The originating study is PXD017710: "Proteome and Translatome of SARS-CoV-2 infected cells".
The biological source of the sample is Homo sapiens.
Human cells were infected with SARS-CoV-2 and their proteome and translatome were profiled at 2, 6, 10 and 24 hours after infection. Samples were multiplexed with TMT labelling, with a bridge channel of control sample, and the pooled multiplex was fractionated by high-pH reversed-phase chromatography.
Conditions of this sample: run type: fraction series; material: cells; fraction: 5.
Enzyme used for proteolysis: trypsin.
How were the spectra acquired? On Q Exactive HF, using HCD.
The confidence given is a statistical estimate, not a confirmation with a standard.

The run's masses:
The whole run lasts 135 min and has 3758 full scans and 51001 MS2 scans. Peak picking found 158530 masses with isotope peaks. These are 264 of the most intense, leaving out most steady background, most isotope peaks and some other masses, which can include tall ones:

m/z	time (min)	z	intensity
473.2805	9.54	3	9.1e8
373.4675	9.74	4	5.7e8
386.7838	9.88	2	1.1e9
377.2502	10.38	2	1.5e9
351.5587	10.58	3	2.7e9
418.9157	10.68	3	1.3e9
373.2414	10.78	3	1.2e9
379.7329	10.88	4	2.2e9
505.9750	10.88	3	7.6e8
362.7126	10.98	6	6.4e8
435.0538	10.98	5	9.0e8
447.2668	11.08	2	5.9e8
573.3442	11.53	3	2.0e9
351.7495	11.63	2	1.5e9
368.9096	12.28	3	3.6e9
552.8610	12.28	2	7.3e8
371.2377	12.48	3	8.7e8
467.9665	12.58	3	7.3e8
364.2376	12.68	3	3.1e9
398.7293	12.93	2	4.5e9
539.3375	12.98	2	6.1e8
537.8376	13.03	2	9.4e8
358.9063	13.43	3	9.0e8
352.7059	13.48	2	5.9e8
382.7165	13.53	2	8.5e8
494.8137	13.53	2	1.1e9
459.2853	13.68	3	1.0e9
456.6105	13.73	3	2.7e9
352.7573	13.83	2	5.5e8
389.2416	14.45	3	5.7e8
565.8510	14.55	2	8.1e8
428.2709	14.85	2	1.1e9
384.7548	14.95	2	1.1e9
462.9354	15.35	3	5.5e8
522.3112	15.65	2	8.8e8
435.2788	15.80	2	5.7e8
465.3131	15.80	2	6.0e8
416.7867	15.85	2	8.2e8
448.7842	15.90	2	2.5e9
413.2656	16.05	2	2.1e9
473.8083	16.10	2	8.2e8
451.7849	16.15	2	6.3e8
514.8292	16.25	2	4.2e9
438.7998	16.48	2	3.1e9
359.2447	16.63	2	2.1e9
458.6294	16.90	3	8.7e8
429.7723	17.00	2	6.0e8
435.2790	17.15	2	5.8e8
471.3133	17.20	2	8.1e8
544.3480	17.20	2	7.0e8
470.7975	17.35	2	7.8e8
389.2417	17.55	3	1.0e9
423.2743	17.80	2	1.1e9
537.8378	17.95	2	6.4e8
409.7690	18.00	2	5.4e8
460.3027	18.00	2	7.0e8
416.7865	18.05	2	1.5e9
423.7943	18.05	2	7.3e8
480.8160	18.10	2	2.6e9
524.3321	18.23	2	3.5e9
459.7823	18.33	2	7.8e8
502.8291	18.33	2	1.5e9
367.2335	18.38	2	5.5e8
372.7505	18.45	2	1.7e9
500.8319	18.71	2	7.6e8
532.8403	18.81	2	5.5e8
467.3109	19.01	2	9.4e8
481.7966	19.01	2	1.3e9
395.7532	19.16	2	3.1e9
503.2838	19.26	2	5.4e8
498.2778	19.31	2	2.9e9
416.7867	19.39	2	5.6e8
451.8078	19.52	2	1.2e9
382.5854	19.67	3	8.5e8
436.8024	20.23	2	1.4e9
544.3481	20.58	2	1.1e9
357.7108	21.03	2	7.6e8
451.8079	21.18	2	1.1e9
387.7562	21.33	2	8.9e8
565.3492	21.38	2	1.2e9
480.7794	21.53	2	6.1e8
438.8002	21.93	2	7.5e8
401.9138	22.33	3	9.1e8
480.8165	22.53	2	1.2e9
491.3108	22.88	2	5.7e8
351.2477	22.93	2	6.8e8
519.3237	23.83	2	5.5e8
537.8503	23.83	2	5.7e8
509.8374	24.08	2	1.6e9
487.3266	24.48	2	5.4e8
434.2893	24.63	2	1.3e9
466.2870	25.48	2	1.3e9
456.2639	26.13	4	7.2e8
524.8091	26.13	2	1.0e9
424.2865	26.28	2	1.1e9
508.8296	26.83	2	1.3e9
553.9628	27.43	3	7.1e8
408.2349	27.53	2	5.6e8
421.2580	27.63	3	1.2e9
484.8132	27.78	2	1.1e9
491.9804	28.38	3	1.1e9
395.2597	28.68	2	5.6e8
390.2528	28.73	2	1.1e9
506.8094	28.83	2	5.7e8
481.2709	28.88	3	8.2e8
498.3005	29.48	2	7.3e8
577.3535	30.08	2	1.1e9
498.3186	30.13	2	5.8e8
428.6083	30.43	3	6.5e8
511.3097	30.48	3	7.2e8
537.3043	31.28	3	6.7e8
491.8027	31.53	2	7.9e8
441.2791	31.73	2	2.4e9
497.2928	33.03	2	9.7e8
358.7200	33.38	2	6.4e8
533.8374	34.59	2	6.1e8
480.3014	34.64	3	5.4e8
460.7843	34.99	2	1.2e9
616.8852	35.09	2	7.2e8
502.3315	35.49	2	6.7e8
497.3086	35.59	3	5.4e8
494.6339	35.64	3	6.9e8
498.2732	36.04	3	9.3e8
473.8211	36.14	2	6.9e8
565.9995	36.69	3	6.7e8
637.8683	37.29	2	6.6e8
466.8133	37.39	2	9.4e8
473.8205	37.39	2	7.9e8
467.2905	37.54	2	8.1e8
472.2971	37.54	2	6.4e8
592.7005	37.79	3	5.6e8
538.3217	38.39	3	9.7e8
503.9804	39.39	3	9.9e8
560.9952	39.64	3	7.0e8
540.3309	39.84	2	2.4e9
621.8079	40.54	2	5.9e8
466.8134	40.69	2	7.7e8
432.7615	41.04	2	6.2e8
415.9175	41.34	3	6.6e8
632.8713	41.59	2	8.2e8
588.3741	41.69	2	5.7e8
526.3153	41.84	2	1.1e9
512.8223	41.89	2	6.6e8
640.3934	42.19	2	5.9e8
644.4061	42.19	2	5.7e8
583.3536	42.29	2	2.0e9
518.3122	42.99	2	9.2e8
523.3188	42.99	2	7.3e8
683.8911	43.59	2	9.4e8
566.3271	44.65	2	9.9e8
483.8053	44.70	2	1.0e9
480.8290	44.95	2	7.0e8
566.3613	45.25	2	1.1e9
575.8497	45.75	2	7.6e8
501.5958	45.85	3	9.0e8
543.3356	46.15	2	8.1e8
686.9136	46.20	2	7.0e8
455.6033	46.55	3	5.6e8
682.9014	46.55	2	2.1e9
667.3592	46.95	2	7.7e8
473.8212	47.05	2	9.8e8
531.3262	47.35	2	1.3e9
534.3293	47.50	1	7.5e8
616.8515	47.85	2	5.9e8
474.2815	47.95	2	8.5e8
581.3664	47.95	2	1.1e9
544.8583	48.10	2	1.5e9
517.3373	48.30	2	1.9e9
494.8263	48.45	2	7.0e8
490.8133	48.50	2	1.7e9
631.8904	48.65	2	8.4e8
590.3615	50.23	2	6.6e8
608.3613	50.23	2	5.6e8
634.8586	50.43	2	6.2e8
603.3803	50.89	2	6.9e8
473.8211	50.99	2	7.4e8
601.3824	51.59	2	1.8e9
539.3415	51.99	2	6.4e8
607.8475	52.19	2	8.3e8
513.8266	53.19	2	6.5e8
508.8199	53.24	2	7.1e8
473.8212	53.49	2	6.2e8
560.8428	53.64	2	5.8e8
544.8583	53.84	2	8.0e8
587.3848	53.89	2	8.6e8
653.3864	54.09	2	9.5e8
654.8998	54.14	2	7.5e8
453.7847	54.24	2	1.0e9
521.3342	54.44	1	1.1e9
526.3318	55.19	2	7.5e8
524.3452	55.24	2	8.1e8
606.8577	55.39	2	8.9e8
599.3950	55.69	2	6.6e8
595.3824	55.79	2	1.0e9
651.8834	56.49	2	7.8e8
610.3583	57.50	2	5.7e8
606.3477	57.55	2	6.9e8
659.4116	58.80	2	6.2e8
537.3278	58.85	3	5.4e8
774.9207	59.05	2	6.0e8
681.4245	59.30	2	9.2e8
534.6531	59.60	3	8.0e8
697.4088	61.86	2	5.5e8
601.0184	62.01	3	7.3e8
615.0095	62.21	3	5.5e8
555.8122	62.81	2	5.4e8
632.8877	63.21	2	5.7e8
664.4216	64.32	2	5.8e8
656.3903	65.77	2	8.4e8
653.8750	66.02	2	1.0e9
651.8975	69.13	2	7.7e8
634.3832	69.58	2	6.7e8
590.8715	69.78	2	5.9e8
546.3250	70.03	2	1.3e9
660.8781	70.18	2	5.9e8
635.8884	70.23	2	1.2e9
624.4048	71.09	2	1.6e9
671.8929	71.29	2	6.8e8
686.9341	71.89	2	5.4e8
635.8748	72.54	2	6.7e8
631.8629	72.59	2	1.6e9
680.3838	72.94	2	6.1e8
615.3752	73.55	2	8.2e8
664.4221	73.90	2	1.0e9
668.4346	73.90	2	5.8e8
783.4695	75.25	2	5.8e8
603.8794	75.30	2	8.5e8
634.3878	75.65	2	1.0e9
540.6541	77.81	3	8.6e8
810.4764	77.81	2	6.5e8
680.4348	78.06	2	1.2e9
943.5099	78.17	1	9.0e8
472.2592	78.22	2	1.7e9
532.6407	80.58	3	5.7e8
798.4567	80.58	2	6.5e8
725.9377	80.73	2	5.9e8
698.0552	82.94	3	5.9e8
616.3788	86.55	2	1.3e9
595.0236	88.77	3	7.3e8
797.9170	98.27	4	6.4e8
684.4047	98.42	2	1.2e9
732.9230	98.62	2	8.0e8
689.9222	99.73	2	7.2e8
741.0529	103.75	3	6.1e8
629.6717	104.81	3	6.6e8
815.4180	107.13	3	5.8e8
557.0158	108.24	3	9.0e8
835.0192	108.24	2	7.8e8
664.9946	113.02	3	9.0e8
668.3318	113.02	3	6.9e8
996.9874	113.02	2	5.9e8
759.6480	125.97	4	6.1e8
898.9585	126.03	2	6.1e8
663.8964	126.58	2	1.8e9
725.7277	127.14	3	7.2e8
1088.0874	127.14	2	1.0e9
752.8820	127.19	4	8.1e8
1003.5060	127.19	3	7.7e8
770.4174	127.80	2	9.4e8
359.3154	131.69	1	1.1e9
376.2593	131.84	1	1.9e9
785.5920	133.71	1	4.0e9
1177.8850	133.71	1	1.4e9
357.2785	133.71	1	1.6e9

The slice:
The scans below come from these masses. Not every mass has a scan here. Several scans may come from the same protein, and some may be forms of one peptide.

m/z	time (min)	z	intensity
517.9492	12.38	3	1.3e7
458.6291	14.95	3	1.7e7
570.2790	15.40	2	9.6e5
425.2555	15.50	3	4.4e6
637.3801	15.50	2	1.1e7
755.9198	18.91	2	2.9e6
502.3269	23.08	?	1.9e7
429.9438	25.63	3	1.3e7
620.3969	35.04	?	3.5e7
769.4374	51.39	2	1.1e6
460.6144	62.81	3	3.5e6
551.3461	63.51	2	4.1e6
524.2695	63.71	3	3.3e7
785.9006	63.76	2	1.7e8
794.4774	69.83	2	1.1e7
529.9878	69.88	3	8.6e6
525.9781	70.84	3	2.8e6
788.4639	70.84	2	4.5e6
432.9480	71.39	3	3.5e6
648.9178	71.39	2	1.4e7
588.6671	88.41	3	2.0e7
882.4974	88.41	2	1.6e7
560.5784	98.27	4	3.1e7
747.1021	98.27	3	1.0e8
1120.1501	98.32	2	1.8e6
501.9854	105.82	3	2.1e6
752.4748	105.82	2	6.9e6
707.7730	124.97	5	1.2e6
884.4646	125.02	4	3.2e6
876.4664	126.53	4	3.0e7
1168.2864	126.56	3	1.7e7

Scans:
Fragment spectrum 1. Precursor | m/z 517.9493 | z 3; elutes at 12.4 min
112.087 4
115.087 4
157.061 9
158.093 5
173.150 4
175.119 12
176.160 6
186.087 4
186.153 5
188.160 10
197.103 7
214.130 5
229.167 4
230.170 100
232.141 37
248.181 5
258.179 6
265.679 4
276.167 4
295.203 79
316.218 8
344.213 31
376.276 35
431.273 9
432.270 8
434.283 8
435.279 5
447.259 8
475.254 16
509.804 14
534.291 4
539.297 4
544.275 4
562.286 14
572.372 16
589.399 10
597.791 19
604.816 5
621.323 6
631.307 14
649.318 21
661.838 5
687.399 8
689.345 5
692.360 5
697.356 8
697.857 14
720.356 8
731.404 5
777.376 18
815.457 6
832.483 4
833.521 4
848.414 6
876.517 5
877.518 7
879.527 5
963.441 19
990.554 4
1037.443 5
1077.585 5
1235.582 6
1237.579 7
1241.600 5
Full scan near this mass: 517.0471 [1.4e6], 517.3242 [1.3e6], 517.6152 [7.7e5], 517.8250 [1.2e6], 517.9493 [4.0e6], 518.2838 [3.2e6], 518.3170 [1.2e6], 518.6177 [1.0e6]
Ranking:
1. [TMT6plex]-NMSSAGADGRK[TMT6plex] - very strong, 99%
From: Plakophilin-2 (PKP2, Q99959)
Peak assignments: y1 = 376.276; y3 = 589.399; y3^2 = 295.203; y6 = 832.483; y8 = 990.554; y9 = 1077.585; y9^2 = 539.297; y10^2 = 604.816; b1 = 344.213; b2 = 475.254; b3 = 562.286; b4 = 649.318; b5 = 720.356; b6 = 777.376; b7 = 848.414; b8 = 963.441; y2-NH3^2 = 258.179; y3-NH3 = 572.372; y4-NH3 = 687.399; y6-NH3 = 815.457; b3-H2O = 544.275; b4-H2O = 631.307; a1 = 316.218; a2 = 447.259; a3 = 534.291; a4 = 621.323; a5 = 692.360; internal-GR = 214.130; R-NH3 immonium = 112.087; tag ion = 230.170

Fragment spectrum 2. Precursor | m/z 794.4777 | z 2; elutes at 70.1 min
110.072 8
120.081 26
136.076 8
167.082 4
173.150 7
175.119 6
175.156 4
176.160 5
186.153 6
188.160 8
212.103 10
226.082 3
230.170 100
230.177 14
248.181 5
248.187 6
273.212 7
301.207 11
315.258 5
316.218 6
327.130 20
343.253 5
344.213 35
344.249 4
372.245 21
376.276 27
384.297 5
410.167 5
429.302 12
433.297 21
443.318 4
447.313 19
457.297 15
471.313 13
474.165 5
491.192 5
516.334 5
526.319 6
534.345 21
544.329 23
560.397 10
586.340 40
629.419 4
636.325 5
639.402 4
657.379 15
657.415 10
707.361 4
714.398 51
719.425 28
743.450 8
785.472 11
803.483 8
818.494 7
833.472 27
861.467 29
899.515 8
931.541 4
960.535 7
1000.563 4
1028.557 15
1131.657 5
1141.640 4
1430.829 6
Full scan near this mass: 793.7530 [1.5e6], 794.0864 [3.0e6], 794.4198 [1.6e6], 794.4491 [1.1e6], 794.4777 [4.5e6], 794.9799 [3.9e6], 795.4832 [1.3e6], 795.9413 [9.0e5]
Ranking:
1. [TMT6plex]-NLSLQNEIAK[TMT6plex] - very strong, 99%
From: Plakophilin-2 (PKP2, Q99959)
Peak assignments: y1 = 376.276; y2 = 447.313; y3 = 560.397; y5 = 803.483; y6 = 931.541; y8 = 1131.657; b1 = 344.213; b2 = 457.297; b3 = 544.329; b4 = 657.415; b5 = 785.472; b6 = 899.515; b7 = 1028.557; b8 = 1141.640; b3-H2O = 526.319; b4-H2O = 639.402; a1 = 316.218; a2 = 429.302; a3 = 516.334; a4 = 629.419; a7 = 1000.563; tag ion = 230.170

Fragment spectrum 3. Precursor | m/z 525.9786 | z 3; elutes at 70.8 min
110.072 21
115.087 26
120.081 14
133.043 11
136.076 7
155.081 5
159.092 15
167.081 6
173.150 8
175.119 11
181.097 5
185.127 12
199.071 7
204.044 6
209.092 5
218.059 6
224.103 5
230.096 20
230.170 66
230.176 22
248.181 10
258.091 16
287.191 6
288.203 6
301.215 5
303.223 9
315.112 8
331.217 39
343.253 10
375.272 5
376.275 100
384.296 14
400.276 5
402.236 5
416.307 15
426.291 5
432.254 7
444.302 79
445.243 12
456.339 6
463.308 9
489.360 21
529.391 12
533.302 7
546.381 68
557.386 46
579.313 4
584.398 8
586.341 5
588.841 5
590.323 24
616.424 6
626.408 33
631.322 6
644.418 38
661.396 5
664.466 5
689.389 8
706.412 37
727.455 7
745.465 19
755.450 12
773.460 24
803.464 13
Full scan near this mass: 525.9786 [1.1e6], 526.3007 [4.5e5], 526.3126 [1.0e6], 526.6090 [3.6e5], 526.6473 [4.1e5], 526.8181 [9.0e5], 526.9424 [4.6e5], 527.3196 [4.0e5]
Ranking:
1. [TMT6plex]-TLISEPC[Carbamidomethyl]GIK[TMT6plex] - very strong, 99%
From: Protein arginine N-methyltransferase 3 (PRMT3, O60678)
Peak assignments: y1 = 376.275; y2 = 489.360; y3 = 546.381; y4 = 706.412; y5 = 803.464; y5^2 = 402.236; b1 = 331.217; b2 = 444.302; b3 = 557.386; b4 = 644.418; b5 = 773.460; y4-NH3 = 689.389; b2-H2O = 426.291; b4-H2O = 626.408; b5-H2O = 755.450; a1 = 303.223; a2 = 416.307; a3 = 529.391; a4 = 616.424; a5 = 745.465; internal-C[Carbamidomethyl]G = 218.059; internal-PC[Carbamidomethyl]-CO = 230.096; internal-PC[Carbamidomethyl] = 258.091; internal-PC[Carbamidomethyl]G = 315.112; C(cam) immonium = 133.043; tag ion = 230.170

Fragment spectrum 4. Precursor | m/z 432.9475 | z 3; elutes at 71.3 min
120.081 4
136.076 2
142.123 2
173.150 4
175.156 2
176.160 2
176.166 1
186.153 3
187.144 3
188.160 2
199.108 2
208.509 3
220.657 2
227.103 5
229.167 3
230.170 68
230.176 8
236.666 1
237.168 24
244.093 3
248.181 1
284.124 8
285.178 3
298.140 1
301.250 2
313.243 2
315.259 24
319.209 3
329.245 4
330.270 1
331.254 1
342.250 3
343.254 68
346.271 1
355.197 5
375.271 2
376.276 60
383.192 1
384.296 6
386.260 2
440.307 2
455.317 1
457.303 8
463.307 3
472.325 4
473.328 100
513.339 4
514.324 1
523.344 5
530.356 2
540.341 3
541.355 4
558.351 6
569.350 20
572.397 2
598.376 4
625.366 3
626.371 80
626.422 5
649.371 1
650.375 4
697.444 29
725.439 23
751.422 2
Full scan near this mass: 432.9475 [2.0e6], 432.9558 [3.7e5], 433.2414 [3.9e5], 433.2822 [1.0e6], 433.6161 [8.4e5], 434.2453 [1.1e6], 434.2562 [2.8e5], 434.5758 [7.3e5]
Ranking:
1. [TMT6plex]-LPEGVVPK[TMT6plex] - very strong, 99%
From: Large ribosomal subunit protein mL66 (MRPS18A, Q9NVS2)
Peak assignments: y1 = 376.276; y2 = 473.328; y2^2 = 237.168; y3 = 572.397; b1 = 343.254; b2 = 440.307; b3 = 569.350; b4 = 626.371; b5 = 725.439; y2-H2O = 455.317; a1 = 315.259; a3 = 541.355; a4 = 598.376; a5 = 697.444; internal-PE-CO = 199.108; internal-PE = 227.103; internal-PEG = 284.124; internal-PEGV = 383.192; tag ion = 230.170

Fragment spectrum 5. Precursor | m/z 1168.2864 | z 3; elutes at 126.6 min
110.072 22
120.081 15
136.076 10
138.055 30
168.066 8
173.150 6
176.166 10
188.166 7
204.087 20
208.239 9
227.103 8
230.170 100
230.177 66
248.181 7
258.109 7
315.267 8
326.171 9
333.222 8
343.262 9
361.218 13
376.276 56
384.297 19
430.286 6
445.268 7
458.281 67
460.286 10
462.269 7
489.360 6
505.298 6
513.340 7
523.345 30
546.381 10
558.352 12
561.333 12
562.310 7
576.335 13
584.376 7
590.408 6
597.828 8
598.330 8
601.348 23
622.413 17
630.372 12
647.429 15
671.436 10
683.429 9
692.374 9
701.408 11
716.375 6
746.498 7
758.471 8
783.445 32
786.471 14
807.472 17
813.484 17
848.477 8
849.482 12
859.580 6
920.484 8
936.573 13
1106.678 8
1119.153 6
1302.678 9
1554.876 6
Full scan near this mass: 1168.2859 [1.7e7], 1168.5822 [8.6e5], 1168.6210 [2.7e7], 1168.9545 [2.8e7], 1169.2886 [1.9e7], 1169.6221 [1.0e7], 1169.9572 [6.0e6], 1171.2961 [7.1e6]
Ranking:
1. [TMT6plex]-QFAPIHAEAPEFMEMSVEQEILVTGIK[TMT6plex] - strong, 90%
From: ATP synthase F(1) complex subunit beta, mitochondrial (ATP5F1B, P06576)
Peak assignments: y1 = 376.276; y2 = 489.360; y3 = 546.381; y4 = 647.429; y5 = 746.498; y6 = 859.580; b2 = 505.298; b3 = 576.335; b5 = 786.471; b6^2 = 462.269; b8^2 = 562.310; b9^2 = 597.828; H immonium = 110.072; F immonium = 120.081; tag ion = 230.170; b9^2 M+1 = 598.330

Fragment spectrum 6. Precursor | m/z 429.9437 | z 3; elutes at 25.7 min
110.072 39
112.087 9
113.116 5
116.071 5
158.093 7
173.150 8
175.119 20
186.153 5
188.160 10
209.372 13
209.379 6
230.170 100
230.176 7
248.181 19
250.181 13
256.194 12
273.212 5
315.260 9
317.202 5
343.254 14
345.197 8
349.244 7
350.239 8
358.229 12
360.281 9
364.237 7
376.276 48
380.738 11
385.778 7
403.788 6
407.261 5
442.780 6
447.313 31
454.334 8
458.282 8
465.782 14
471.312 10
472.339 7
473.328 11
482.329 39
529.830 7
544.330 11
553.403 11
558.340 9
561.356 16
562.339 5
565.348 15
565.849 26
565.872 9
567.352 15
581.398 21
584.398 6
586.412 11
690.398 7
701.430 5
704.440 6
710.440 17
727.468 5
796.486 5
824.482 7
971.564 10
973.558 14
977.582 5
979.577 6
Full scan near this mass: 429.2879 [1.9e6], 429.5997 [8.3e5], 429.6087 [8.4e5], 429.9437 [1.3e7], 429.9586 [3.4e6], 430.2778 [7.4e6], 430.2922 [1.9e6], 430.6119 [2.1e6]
Ranking:
1. [TMT6plex]-LRVENAK[TMT6plex] - very strong, 99%
From: Aminoacyl tRNA synthase complex-interacting multifunctional protein 1 (AIMP1, Q12904)
Peak assignments: y1 = 376.276; y2 = 447.313; y3 = 561.356; y4 = 690.398; b1 = 343.254; b2^2 = 250.181; b4 = 727.468; b4^2 = 364.237; y3-NH3 = 544.330; b2-NH3 = 482.329; b3-NH3 = 581.398; b4-NH3 = 710.440; b5-NH3 = 824.482; a1 = 315.260; R-NH3 immonium = 112.087; tag ion = 230.170

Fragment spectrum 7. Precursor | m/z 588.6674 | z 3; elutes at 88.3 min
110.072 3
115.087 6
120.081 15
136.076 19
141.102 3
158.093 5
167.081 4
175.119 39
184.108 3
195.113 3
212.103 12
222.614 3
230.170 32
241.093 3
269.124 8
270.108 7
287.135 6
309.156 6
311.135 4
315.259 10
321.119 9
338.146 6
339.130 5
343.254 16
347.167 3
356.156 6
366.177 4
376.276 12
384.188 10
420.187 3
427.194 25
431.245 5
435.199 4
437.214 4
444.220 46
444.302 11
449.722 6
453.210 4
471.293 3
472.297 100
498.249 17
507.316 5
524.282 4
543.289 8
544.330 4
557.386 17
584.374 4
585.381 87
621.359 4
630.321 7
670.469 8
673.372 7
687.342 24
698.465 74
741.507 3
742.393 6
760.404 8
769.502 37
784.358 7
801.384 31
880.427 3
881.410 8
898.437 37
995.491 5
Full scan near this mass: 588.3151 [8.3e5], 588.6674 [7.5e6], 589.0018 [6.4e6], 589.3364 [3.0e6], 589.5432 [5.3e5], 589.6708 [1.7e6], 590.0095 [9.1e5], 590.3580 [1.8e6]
Ranking:
1. [TMT6plex]-IEILAPPNGSVPGDR - very strong, 99%
From: Aminoacyl tRNA synthase complex-interacting multifunctional protein 1 (AIMP1, Q12904)
Peak assignments: y1 = 175.119; y3 = 347.167; y4 = 444.220; y4^2 = 222.614; y5 = 543.289; y6 = 630.321; y7 = 687.342; y8 = 801.384; y9 = 898.437; y9^2 = 449.722; y10 = 995.491; y10^2 = 498.249; b1 = 343.254; b2 = 472.297; b3 = 585.381; b4 = 698.465; b5 = 769.502; y1-NH3 = 158.093; y4-NH3 = 427.194; y8-NH3 = 784.358; y9-H2O = 880.427; y9-NH3 = 881.410; a1 = 315.259; a2 = 444.302; a3 = 557.386; a4 = 670.469; a5 = 741.507; internal-PN-CO = 184.108; internal-PP = 195.113; internal-PN = 212.103; internal-PNG = 269.124; internal-PGD = 270.108; internal-PPN = 309.156; internal-PNGS = 356.156; internal-PPNG = 366.177; internal-PPNGS = 453.210; tag ion = 230.170
Probably co-isolated: [TMT6plex]-NSLESYAFNMK[TMT6plex]/3 at m/z 587.98, with y1 = 376.276; b2 = 431.245; y2 = 507.316; b3 = 544.330; y3 = 621.359; b4 = 673.372; b5 = 760.404

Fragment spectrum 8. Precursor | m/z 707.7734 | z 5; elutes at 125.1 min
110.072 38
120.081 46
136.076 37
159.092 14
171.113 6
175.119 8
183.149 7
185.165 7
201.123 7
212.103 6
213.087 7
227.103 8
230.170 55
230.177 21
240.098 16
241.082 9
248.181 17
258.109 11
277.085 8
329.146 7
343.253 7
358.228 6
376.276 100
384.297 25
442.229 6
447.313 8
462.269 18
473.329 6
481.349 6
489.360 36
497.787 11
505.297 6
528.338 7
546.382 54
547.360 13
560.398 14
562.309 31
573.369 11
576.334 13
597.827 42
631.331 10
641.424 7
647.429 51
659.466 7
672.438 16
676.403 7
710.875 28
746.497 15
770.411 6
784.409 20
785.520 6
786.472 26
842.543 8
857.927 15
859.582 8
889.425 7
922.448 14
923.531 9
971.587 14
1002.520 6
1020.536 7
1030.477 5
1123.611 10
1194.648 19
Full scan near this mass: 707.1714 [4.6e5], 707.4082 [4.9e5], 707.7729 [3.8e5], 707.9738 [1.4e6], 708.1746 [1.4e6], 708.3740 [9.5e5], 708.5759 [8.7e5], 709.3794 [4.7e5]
Compared with scan 5, the neutral mass is about 31.99 Da heavier. Recurring here: scan 5's b8^2, b9^2, y1, y2, y3, y4, y5 and y6.
Ranking:
1. [TMT6plex]-QFAPIHAEAPEFM[Oxidation]EM[Oxidation]SVEQEILVTGIK[TMT6plex] - very strong, 99%
From: ATP synthase F(1) complex subunit beta, mitochondrial (ATP5F1B, P06576)
Peak assignments: y1 = 376.276; y2 = 489.360; y3 = 546.382; y4 = 647.429; y5 = 746.497; y6 = 859.582; b1 = 358.228; b2 = 505.297; b3 = 576.334; b5 = 786.472; b6 = 923.531; b6^2 = 462.269; b7^2 = 497.787; b8 = 1123.611; b8^2 = 562.309; b9 = 1194.648; b9^2 = 597.827; b11^2 = 710.875; b12^2 = 784.409; b13^2 = 857.927; b14^2 = 922.448; b16-H2O^2 = 1030.477; internal-GI = 171.113; internal-VT = 201.123; internal-PE = 227.103; internal-EQ-H2O = 240.098; internal-EQ = 258.109; internal-M[Oxidation]E = 277.085; H immonium = 110.072; F immonium = 120.081; tag ion = 230.170

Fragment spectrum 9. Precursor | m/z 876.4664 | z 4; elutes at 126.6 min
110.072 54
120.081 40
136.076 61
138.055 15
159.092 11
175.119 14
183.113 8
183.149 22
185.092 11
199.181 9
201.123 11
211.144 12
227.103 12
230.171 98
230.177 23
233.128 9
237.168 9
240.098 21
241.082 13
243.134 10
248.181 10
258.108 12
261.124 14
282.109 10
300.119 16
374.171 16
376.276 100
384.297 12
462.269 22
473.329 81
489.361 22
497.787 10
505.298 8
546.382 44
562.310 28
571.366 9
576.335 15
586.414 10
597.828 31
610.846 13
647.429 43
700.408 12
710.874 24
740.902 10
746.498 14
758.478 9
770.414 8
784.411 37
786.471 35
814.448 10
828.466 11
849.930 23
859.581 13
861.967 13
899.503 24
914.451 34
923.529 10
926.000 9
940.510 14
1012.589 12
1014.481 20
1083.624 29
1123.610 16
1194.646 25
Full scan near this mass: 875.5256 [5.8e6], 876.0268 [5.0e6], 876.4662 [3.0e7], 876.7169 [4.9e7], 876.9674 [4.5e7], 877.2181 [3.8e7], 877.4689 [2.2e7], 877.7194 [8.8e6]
Same neutral mass as scan 5, in a different charge state and at about the same time. Shared peaks include that scan's b8^2, b9^2, y1, y2, y3, y4, y5 and y6.
Ranking:
1. [TMT6plex]-QFAPIHAEAPEFMEMSVEQEILVTGIK[TMT6plex] - very strong, 99%
From: ATP synthase F(1) complex subunit beta, mitochondrial (ATP5F1B, P06576)
Peak assignments: y1 = 376.276; y2 = 489.361; y3 = 546.382; y4 = 647.429; y5 = 746.498; y6 = 859.581; b2 = 505.298; b3 = 576.335; b5 = 786.471; b6 = 923.529; b6^2 = 462.269; b7^2 = 497.787; b8 = 1123.610; b8^2 = 562.310; b9 = 1194.646; b9^2 = 597.828; b11^2 = 710.874; b12^2 = 784.411; b13^2 = 849.930; b14^2 = 914.451; b16-H2O^2 = 1014.481; a5 = 758.478; internal-VT-H2O = 183.113; internal-PI-CO = 183.149; internal-VT = 201.123; internal-PI = 211.144; internal-PE = 227.103; internal-EQ-H2O = 240.098; internal-EI = 243.134; internal-EQ = 258.108; internal-PEF = 374.171; H immonium = 110.072; F immonium = 120.081; tag ion = 230.171

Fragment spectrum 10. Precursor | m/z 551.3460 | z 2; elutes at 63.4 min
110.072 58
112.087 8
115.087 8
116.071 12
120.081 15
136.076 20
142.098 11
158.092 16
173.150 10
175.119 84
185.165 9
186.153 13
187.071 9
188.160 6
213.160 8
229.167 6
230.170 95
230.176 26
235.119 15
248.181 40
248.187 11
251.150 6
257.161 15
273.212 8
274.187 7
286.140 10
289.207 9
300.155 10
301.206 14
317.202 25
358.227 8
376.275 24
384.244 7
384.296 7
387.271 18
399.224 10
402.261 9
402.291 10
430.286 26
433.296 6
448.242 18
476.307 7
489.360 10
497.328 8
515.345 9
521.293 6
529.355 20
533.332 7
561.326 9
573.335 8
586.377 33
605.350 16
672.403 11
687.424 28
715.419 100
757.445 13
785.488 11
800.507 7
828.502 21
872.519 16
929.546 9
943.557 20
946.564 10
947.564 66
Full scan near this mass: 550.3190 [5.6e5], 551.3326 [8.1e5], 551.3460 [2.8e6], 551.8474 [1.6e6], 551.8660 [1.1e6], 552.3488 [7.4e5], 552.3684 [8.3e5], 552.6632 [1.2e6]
Ranking:
1. [TMT6plex]-SIVGEIVR - very strong, 99%
From: Condensin complex subunit 1 (NCAPD2, Q15021)
Peak assignments: y1 = 175.119; y2 = 274.187; y3 = 387.271; y5 = 573.335; y6 = 672.403; y7 = 785.488; b1 = 317.202; b2 = 430.286; b3 = 529.355; b4 = 586.377; b5 = 715.419; b6 = 828.502; y1-NH3 = 158.092; y2-NH3 = 257.161; y7-H2O^2 = 384.244; a1 = 289.207; a2 = 402.291; a5 = 687.424; a6 = 800.507; internal-VGE = 286.140; internal-GEI = 300.155; internal-IVGE = 399.224; R-NH3 immonium = 112.087; tag ion = 230.170

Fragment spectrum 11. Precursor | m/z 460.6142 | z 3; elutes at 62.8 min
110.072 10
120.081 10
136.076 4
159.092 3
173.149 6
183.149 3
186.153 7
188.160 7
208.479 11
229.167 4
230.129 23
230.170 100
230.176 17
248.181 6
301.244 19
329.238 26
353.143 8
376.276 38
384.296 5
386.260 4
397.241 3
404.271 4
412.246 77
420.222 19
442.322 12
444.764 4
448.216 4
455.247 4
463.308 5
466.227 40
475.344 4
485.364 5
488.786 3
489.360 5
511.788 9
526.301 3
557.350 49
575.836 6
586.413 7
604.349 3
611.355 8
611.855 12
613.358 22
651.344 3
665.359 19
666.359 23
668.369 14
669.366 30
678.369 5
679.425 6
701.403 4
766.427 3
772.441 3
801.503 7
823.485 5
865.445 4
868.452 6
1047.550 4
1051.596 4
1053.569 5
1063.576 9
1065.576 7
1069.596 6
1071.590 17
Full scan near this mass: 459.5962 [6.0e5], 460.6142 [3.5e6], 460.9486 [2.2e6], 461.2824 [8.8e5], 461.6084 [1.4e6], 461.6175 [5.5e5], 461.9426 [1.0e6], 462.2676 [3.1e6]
Ranking: no reliable match

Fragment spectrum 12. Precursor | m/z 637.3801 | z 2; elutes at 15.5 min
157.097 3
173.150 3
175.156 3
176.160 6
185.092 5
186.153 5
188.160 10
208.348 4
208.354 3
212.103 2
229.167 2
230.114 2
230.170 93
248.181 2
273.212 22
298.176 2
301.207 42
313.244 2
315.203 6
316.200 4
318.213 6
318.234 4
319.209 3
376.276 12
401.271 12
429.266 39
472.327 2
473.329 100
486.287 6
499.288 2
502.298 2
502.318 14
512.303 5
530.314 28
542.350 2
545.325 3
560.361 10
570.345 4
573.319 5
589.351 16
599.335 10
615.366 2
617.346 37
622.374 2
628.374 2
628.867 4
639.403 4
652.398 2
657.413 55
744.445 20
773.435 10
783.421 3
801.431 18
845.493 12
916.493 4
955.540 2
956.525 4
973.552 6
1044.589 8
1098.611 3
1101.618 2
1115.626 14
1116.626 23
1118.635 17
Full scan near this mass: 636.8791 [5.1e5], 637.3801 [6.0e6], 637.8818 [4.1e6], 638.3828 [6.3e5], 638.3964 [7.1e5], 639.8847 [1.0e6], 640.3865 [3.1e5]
Ranking:
1. [TMT6plex]-AQTSPSPK[TMT6plex] - very strong, 99%
From: ATP synthase F(1) complex subunit beta, mitochondrial (ATP5F1B, P06576)
Peak assignments: y1 = 376.276; y2 = 473.329; y3 = 560.361; y4 = 657.413; y5 = 744.445; y6 = 845.493; y7 = 973.552; b1 = 301.207; b2 = 429.266; b3 = 530.314; b4 = 617.346; b6 = 801.431; y3-H2O = 542.350; y4-H2O = 639.403; y7-H2O = 955.540; y7-NH3 = 956.525; b3-H2O = 512.303; b4-H2O = 599.335; b6-H2O = 783.421; a1 = 273.212; a2 = 401.271; a3 = 502.318; a4 = 589.351; a6 = 773.435; parent-H2O^2 = 628.374; parent-NH3^2 = 628.867; internal-SP-CO = 157.097; internal-SP = 185.092; internal-QT-H2O = 212.103; internal-QT = 230.114; tag ion = 230.170

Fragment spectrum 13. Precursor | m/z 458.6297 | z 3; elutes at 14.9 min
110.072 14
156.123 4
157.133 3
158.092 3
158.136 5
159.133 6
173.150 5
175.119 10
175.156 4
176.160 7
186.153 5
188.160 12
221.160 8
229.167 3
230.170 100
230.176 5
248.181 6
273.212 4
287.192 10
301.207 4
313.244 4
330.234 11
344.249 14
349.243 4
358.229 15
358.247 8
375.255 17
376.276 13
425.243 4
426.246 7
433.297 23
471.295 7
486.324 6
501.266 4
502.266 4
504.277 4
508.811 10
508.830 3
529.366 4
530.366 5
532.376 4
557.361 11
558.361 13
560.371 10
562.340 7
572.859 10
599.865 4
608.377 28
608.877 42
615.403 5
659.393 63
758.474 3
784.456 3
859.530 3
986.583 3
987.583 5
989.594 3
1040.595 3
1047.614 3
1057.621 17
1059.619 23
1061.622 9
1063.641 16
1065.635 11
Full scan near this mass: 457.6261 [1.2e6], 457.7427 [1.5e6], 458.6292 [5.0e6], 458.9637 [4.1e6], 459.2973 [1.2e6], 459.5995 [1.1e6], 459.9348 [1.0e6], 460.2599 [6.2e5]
Ranking:
1. [TMT6plex]-GAK[TMT6plex]PEGK[TMT6plex] - very strong, 99%
From: Condensin complex subunit 1 (NCAPD2, Q15021)
Peak assignments: y1 = 376.276; y2 = 433.297; y3 = 562.340; y4 = 659.393; y5^2 = 508.830; b1 = 287.192; b2 = 358.229; b3^2 = 358.247; b5^2 = 471.295; b3-H2O^2 = 349.243; a2 = 330.234; tag ion = 230.170

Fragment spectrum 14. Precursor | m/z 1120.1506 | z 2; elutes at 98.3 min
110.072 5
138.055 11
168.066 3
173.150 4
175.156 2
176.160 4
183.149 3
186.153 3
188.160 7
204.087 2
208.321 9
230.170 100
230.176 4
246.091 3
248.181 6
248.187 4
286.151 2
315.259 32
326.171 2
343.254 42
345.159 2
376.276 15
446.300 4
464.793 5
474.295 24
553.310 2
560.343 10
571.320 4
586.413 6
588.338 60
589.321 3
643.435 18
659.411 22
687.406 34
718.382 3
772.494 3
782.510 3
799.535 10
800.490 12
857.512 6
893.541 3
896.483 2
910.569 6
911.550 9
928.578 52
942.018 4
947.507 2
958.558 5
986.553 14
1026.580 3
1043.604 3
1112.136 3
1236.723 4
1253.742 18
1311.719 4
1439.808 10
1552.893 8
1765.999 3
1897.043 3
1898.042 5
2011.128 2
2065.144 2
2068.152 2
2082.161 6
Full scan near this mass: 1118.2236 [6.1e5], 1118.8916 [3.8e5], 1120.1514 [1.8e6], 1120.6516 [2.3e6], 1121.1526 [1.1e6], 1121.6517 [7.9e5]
Ranking:
1. [TMT6plex]-IMNVIGEPIDERGPIK[TMT6plex] - very strong, 99%
From: ATP synthase F(1) complex subunit beta, mitochondrial (ATP5F1B, P06576)
Peak assignments: y1 = 376.276; y3 = 586.413; y4 = 643.435; y5 = 799.535; y6 = 928.578; y7 = 1043.604; y9 = 1253.742; y11 = 1439.808; y12 = 1552.893; y14 = 1765.999; y15 = 1897.043; b1 = 343.254; b2 = 474.295; b3 = 588.338; b4 = 687.406; b5 = 800.490; b6 = 857.512; b7 = 986.553; b10 = 1311.719; y5-NH3 = 782.510; y6-H2O = 910.569; y6-NH3 = 911.550; y7-NH3 = 1026.580; y9-NH3 = 1236.723; a1 = 315.259; a2 = 446.300; a3 = 560.343; a4 = 659.411; a5 = 772.494; a7 = 958.558; internal-MN = 246.091; internal-ER = 286.151; internal-PID = 326.171; internal-MNV = 345.159; tag ion = 230.170; y15 M+1 = 1898.042

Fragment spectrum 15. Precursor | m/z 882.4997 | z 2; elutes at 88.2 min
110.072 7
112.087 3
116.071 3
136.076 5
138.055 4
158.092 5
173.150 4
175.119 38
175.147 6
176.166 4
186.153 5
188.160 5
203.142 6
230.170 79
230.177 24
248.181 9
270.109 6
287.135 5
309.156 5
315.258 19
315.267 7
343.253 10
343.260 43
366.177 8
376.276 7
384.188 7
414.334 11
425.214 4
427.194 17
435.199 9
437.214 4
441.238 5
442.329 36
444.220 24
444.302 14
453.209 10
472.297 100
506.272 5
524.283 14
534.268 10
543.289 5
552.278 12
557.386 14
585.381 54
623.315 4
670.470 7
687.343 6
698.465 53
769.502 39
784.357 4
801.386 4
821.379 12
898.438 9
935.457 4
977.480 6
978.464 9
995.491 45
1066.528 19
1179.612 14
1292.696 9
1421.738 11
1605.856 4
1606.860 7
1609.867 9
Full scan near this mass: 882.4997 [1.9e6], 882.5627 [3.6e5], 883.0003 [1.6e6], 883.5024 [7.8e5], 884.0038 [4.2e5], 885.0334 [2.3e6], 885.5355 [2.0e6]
Same neutral mass as scan 7, at another charge and at about the same time. Recurring here: that scan's b5, y1, y4, y5, y7, y8, y9 and y10.
Ranking:
1. [TMT6plex]-IEILAPPNGSVPGDR - very strong, 99%
From: Aminoacyl tRNA synthase complex-interacting multifunctional protein 1 (AIMP1, Q12904)
Peak assignments: y1 = 175.119; y4 = 444.220; y5 = 543.289; y7 = 687.343; y8 = 801.386; y9 = 898.438; y10 = 995.491; y11 = 1066.528; y12 = 1179.612; y13 = 1292.696; y14 = 1421.738; b1 = 343.253; b2 = 472.297; b3 = 585.381; b4 = 698.465; b5 = 769.502; y1-NH3 = 158.092; y4-NH3 = 427.194; y8-NH3 = 784.357; y10-H2O = 977.480; y10-NH3 = 978.464; a1 = 315.258; a2 = 444.302; a3 = 557.386; a4 = 670.470; internal-PGD = 270.109; internal-PPN = 309.156; internal-PPNG = 366.177; internal-PPNGS = 453.209; internal-PPNGSV = 552.278; R-NH3 immonium = 112.087; tag ion = 230.170

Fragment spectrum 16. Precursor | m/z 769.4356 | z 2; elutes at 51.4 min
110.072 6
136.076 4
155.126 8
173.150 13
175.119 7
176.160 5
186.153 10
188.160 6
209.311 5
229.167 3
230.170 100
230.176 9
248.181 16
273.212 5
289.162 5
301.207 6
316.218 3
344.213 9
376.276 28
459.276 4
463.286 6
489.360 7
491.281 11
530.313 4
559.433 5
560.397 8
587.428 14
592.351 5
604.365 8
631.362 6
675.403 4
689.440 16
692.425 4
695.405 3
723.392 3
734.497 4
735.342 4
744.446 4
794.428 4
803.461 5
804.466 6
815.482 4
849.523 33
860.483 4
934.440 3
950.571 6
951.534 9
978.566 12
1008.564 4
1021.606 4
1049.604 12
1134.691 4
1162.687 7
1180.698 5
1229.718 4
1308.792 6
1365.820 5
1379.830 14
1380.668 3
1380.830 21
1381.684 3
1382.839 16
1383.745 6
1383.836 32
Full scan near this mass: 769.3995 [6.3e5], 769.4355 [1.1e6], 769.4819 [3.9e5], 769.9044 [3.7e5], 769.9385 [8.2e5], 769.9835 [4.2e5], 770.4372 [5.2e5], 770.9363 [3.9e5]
Ranking:
1. [TMT6plex]-AGTATLAMSEK[TMT6plex] - strong, 90%
From: VPS35 endosomal protein-sorting factor-like (VPS35L, Q7Z3J2)
Peak assignments: y1 = 376.276; y3 = 592.351; y4 = 723.392; y5 = 794.428; y7 = 1008.564; b1 = 301.207; b3 = 459.276; b4 = 530.313; b5 = 631.362; b6 = 744.446; b7 = 815.482; a1 = 273.212; tag ion = 230.170
Probably co-isolated: [TMT6plex]-K[TMT6plex]FDEALK[TMT6plex]/2 at m/z 769.48, with y2 = 489.360; y3 = 560.397; y4 = 689.440; b2 = 734.497; y5 = 804.466; b3 = 849.523; y6 = 951.534; b4 = 978.566; b5 = 1049.604; b6 = 1162.687

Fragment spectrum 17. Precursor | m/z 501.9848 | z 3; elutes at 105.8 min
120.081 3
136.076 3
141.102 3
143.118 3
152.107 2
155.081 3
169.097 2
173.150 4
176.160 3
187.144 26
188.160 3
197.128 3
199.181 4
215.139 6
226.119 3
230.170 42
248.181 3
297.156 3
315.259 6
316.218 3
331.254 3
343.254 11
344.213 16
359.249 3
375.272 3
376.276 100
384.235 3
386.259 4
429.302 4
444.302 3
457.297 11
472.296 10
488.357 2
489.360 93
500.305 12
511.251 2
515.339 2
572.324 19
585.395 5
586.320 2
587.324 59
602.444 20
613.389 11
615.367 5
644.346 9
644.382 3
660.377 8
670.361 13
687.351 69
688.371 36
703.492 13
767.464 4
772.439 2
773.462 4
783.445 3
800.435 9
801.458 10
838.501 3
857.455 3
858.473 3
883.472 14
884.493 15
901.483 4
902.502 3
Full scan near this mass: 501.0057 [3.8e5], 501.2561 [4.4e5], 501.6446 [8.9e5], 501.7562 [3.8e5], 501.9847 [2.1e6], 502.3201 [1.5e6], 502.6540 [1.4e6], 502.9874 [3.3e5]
Ranking:
1. [TMT6plex]-LEDTITLIK[TMT6plex] - very strong, 99%
From: Protein arginine N-methyltransferase 3 (PRMT3, O60678)
Peak assignments: y1 = 376.276; y2 = 489.360; y3 = 602.444; y4 = 703.492; b1 = 343.254; b2 = 472.296; b3 = 587.324; b4 = 688.371; b5 = 801.458; b6 = 902.502; y1-NH3 = 359.249; b4-H2O = 670.361; b5-H2O = 783.445; b6-H2O = 884.493; a1 = 315.259; a2 = 444.302; a4 = 660.377; a5 = 773.462; internal-TI-CO = 187.144; internal-TI-H2O = 197.128; internal-TI = 215.139; tag ion = 230.170

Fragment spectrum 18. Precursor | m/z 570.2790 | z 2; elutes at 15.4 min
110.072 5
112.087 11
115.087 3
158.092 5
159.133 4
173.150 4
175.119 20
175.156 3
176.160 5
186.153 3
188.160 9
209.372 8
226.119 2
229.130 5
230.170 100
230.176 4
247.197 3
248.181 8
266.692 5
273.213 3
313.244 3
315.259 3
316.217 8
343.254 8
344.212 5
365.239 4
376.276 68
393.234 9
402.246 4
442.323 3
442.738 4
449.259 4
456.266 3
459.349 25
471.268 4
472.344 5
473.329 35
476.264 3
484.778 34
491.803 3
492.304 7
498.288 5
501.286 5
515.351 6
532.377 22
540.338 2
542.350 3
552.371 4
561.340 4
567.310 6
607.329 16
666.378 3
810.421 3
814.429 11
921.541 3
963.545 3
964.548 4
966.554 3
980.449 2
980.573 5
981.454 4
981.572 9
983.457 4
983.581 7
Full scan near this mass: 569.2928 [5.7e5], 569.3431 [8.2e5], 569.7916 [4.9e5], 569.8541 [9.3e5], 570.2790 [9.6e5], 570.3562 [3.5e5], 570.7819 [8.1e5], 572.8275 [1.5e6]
Ranking: not identified

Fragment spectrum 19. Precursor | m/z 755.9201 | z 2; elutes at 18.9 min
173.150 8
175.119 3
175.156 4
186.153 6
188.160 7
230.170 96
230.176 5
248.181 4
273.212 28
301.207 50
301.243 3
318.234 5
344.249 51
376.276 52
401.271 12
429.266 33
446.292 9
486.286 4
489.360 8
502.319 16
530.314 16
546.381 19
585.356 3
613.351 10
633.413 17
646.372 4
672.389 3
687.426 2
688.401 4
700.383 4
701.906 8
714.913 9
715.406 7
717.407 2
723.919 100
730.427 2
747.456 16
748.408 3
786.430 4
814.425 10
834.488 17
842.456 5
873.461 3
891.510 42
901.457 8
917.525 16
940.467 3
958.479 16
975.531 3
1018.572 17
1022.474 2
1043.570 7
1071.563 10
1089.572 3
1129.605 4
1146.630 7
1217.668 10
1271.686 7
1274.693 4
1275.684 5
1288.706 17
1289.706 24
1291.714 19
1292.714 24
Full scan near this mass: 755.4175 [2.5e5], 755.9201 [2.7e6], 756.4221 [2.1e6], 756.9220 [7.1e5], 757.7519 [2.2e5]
Ranking:
1. [TMT6plex]-AQTM[Oxidation]SNSGIK[TMT6plex] - very strong, 99%
From: Aminoacyl tRNA synthase complex-interacting multifunctional protein 1 (AIMP1, Q12904)
Peak assignments: y1 = 376.276; y2 = 489.360; y3 = 546.381; y4 = 633.413; y5 = 747.456; y6 = 834.488; b1 = 301.207; b2 = 429.266; b3 = 530.314; b8 = 1022.474; y5-NH3 = 730.427; y7-CH4SO = 917.525; y8-CH4SO = 1018.572; y9-CH4SO = 1146.630; b4-CH4SO = 613.351; b5-CH4SO = 700.383; b6-CH4SO = 814.425; b7-CH4SO = 901.457; b8-CH4SO = 958.479; b9-CH4SO = 1071.563; a1 = 273.212; a2 = 401.271; a3 = 502.319; parent-CH4SO^2 = 723.919; tag ion = 230.170

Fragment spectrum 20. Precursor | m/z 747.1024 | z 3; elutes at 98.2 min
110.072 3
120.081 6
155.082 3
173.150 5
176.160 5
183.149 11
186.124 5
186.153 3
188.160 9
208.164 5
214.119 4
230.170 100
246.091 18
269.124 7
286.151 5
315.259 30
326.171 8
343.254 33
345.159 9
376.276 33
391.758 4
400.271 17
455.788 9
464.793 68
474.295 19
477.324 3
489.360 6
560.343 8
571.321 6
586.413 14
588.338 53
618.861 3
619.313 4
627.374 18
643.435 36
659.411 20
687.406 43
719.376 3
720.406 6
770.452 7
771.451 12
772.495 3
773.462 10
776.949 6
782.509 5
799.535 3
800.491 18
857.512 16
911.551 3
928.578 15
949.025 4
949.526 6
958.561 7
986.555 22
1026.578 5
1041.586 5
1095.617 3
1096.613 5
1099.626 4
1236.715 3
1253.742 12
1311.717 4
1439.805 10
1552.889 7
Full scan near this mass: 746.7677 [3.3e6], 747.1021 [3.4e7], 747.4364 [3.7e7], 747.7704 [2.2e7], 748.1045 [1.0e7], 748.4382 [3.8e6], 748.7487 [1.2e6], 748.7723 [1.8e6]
Same neutral mass as scan 14, in a different charge state and at about the same time. The peaks in common include scan 14's y1, y3, y4, y5, y6, y9, y11 and y12.
Ranking:
1. [TMT6plex]-IMNVIGEPIDERGPIK[TMT6plex] - very strong, 99%
From: ATP synthase F(1) complex subunit beta, mitochondrial (ATP5F1B, P06576)
Peak assignments: y1 = 376.276; y2 = 489.360; y3 = 586.413; y4 = 643.435; y5 = 799.535; y5^2 = 400.271; y6 = 928.578; y6^2 = 464.793; y9 = 1253.742; y9^2 = 627.374; y11 = 1439.805; y11^2 = 720.406; y12 = 1552.889; y12^2 = 776.949; y15^2 = 949.025; b1 = 343.254; b2 = 474.295; b3 = 588.338; b4 = 687.406; b5 = 800.491; b6 = 857.512; b7 = 986.555; b10 = 1311.717; y5-NH3 = 782.509; y5-NH3^2 = 391.758; y6-NH3 = 911.551; y6-H2O^2 = 455.788; y7-NH3 = 1026.578; y9-NH3 = 1236.715; y9-NH3^2 = 618.861; a1 = 315.259; a3 = 560.343; a4 = 659.411; a5 = 772.495; a7 = 958.561; internal-GP = 155.082; internal-NV-CO = 186.124; internal-NV = 214.119; internal-MN = 246.091; internal-ER = 286.151; internal-PID = 326.171; internal-MNV = 345.159; tag ion = 230.170; y15^2 M+1 = 949.526

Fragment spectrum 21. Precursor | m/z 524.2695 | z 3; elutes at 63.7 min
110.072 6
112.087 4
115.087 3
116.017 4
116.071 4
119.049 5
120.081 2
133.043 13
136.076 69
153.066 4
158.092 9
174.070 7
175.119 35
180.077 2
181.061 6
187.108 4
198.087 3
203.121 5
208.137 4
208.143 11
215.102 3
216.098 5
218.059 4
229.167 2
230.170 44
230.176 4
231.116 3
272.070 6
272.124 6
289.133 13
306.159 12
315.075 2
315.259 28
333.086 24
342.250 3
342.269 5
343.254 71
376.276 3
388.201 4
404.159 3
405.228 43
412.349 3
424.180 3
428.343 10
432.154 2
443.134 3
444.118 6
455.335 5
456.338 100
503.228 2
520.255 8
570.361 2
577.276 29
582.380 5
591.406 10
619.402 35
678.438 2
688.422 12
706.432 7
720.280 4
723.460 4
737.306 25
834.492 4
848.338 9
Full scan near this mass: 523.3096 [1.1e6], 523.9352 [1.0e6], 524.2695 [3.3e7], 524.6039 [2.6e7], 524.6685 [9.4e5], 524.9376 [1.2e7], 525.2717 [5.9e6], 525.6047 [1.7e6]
Ranking:
1. [TMT6plex]-ILYSQC[Carbamidomethyl]GDVMR - very strong, 99%
From: Myosin light polypeptide 6 (MYL6, P60660) (or a close relative)
Peak assignments: y1 = 175.119; y2 = 306.159; y3 = 405.228; y4 = 520.255; y5 = 577.276; y6 = 737.306; b1 = 343.254; b2 = 456.338; b3 = 619.402; b4 = 706.432; b5 = 834.492; y1-NH3 = 158.092; y2-NH3 = 289.133; y3-NH3 = 388.201; y4-NH3 = 503.228; y6-NH3 = 720.280; y7-NH3 = 848.338; y7-H2O^2 = 424.180; b4-H2O = 688.422; a1 = 315.259; a2 = 428.343; a3 = 591.406; a4 = 678.438; internal-DV-CO = 187.108; internal-SQ-H2O = 198.087; internal-VM-CO = 203.121; internal-DV = 215.102; internal-SQ = 216.098; internal-C[Carbamidomethyl]G = 218.059; internal-VM = 231.116; internal-GDV = 272.124; internal-C[Carbamidomethyl]GD = 333.086; internal-C[Carbamidomethyl]GDV = 432.154; R-NH3 immonium = 112.087; C(cam) immonium = 133.043; Y immonium = 136.076; tag ion = 230.170

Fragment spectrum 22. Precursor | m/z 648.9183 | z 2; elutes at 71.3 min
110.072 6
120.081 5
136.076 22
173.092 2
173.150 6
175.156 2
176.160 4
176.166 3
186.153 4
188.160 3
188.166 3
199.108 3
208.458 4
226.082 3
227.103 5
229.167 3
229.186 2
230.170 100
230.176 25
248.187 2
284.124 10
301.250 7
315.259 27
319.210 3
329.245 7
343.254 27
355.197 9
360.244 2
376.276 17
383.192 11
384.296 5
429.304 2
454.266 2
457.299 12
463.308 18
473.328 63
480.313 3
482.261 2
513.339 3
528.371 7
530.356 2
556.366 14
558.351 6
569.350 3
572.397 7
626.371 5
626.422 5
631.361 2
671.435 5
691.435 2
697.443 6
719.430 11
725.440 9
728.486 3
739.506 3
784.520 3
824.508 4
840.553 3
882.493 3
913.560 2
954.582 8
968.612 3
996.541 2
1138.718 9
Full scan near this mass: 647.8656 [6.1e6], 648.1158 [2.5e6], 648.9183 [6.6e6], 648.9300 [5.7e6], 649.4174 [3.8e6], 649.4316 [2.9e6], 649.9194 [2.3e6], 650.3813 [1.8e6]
Same neutral mass as scan 4, at another charge and at about the same time. Recurring here: that scan's b1, b3, b4, b5, y1, y2 and y3.
Ranking:
1. [TMT6plex]-LPEGVVPK[TMT6plex] - very strong, 99%
From: Large ribosomal subunit protein mL66 (MRPS18A, Q9NVS2)
Peak assignments: y1 = 376.276; y2 = 473.328; y3 = 572.397; y5 = 728.486; y7 = 954.582; b1 = 343.254; b3 = 569.350; b4 = 626.371; b5 = 725.440; b6 = 824.508; a1 = 315.259; a5 = 697.443; internal-PEG = 284.124; internal-PEGV = 383.192; internal-PEGVV = 482.261; tag ion = 230.170

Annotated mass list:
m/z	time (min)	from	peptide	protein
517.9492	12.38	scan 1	[TMT6plex]-NMSSAGADGRK[TMT6plex]	PKP2
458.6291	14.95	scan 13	[TMT6plex]-GAK[TMT6plex]PEGK[TMT6plex]	NCAPD2
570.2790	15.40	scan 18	unlabelled	-
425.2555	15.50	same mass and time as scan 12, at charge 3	[TMT6plex]-AQTSPSPK[TMT6plex]	ATP5F1B
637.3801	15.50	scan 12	[TMT6plex]-AQTSPSPK[TMT6plex]	ATP5F1B
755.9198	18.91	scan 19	[TMT6plex]-AQTM[Oxidation]SNSGIK[TMT6plex]	AIMP1
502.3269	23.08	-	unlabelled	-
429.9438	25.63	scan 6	[TMT6plex]-LRVENAK[TMT6plex]	AIMP1
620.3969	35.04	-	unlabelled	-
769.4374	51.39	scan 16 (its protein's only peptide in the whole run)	[TMT6plex]-AGTATLAMSEK[TMT6plex]	VPS35L (rests on one peptide)
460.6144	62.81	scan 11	unlabelled	-
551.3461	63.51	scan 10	[TMT6plex]-SIVGEIVR	NCAPD2
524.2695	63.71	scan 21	[TMT6plex]-ILYSQC[Carbamidomethyl]GDVMR	MYL6 (or a close relative)
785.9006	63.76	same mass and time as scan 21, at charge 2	[TMT6plex]-ILYSQC[Carbamidomethyl]GDVMR	MYL6 (or a close relative)
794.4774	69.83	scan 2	[TMT6plex]-NLSLQNEIAK[TMT6plex]	PKP2
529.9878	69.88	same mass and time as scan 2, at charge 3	[TMT6plex]-NLSLQNEIAK[TMT6plex]	PKP2
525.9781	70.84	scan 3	[TMT6plex]-TLISEPC[Carbamidomethyl]GIK[TMT6plex]	PRMT3
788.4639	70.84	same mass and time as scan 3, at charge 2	[TMT6plex]-TLISEPC[Carbamidomethyl]GIK[TMT6plex]	PRMT3
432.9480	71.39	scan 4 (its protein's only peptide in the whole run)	[TMT6plex]-LPEGVVPK[TMT6plex]	MRPS18A (rests on one peptide)
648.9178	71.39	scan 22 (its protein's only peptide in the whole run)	[TMT6plex]-LPEGVVPK[TMT6plex]	MRPS18A (rests on one peptide)
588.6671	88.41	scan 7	[TMT6plex]-IEILAPPNGSVPGDR	AIMP1
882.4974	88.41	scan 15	[TMT6plex]-IEILAPPNGSVPGDR	AIMP1
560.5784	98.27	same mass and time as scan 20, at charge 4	[TMT6plex]-IMNVIGEPIDERGPIK[TMT6plex]	ATP5F1B
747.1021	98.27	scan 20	[TMT6plex]-IMNVIGEPIDERGPIK[TMT6plex]	ATP5F1B
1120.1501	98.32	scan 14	[TMT6plex]-IMNVIGEPIDERGPIK[TMT6plex]	ATP5F1B
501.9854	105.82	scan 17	[TMT6plex]-LEDTITLIK[TMT6plex]	PRMT3
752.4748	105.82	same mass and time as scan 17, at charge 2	[TMT6plex]-LEDTITLIK[TMT6plex]	PRMT3
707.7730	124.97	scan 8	[TMT6plex]-QFAPIHAEAPEFM[Oxidation]EM[Oxidation]SVEQEILVTGIK[TMT6plex]	ATP5F1B
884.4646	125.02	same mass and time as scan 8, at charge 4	[TMT6plex]-QFAPIHAEAPEFM[Oxidation]EM[Oxidation]SVEQEILVTGIK[TMT6plex]	ATP5F1B
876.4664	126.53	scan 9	[TMT6plex]-QFAPIHAEAPEFMEMSVEQEILVTGIK[TMT6plex]	ATP5F1B
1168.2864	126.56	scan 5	[TMT6plex]-QFAPIHAEAPEFMEMSVEQEILVTGIK[TMT6plex]	ATP5F1B

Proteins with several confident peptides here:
- Scans 1 and 2: 2 peptides of Plakophilin-2 (PKP2, Q99959). These scans cover residues 564-574 and 759-768 of its 881 residues.
- Scans 3 and 17: 2 peptides of Protein arginine N-methyltransferase 3 (PRMT3, O60678). These scans cover residues 302-310 and 411-420 of its 531 residues.
- Scans 5, 8, 9, 12, 14 and 20: 3 peptides of ATP synthase F(1) complex subunit beta, mitochondrial (ATP5F1B, P06576). These scans cover residues 48-55, 144-159 and 162-188 of its 529 residues.
- Scans 6, 7, 15 and 19: 3 peptides of Aminoacyl tRNA synthase complex-interacting multifunctional protein 1 (AIMP1, Q12904). These scans cover residues 48-54, 236-250 and 303-312 of its 312 residues.
- Scans 10 and 13: 2 peptides of Condensin complex subunit 1 (NCAPD2, Q15021). These scans cover residues 273-280 and 1273-1279 of its 1401 residues.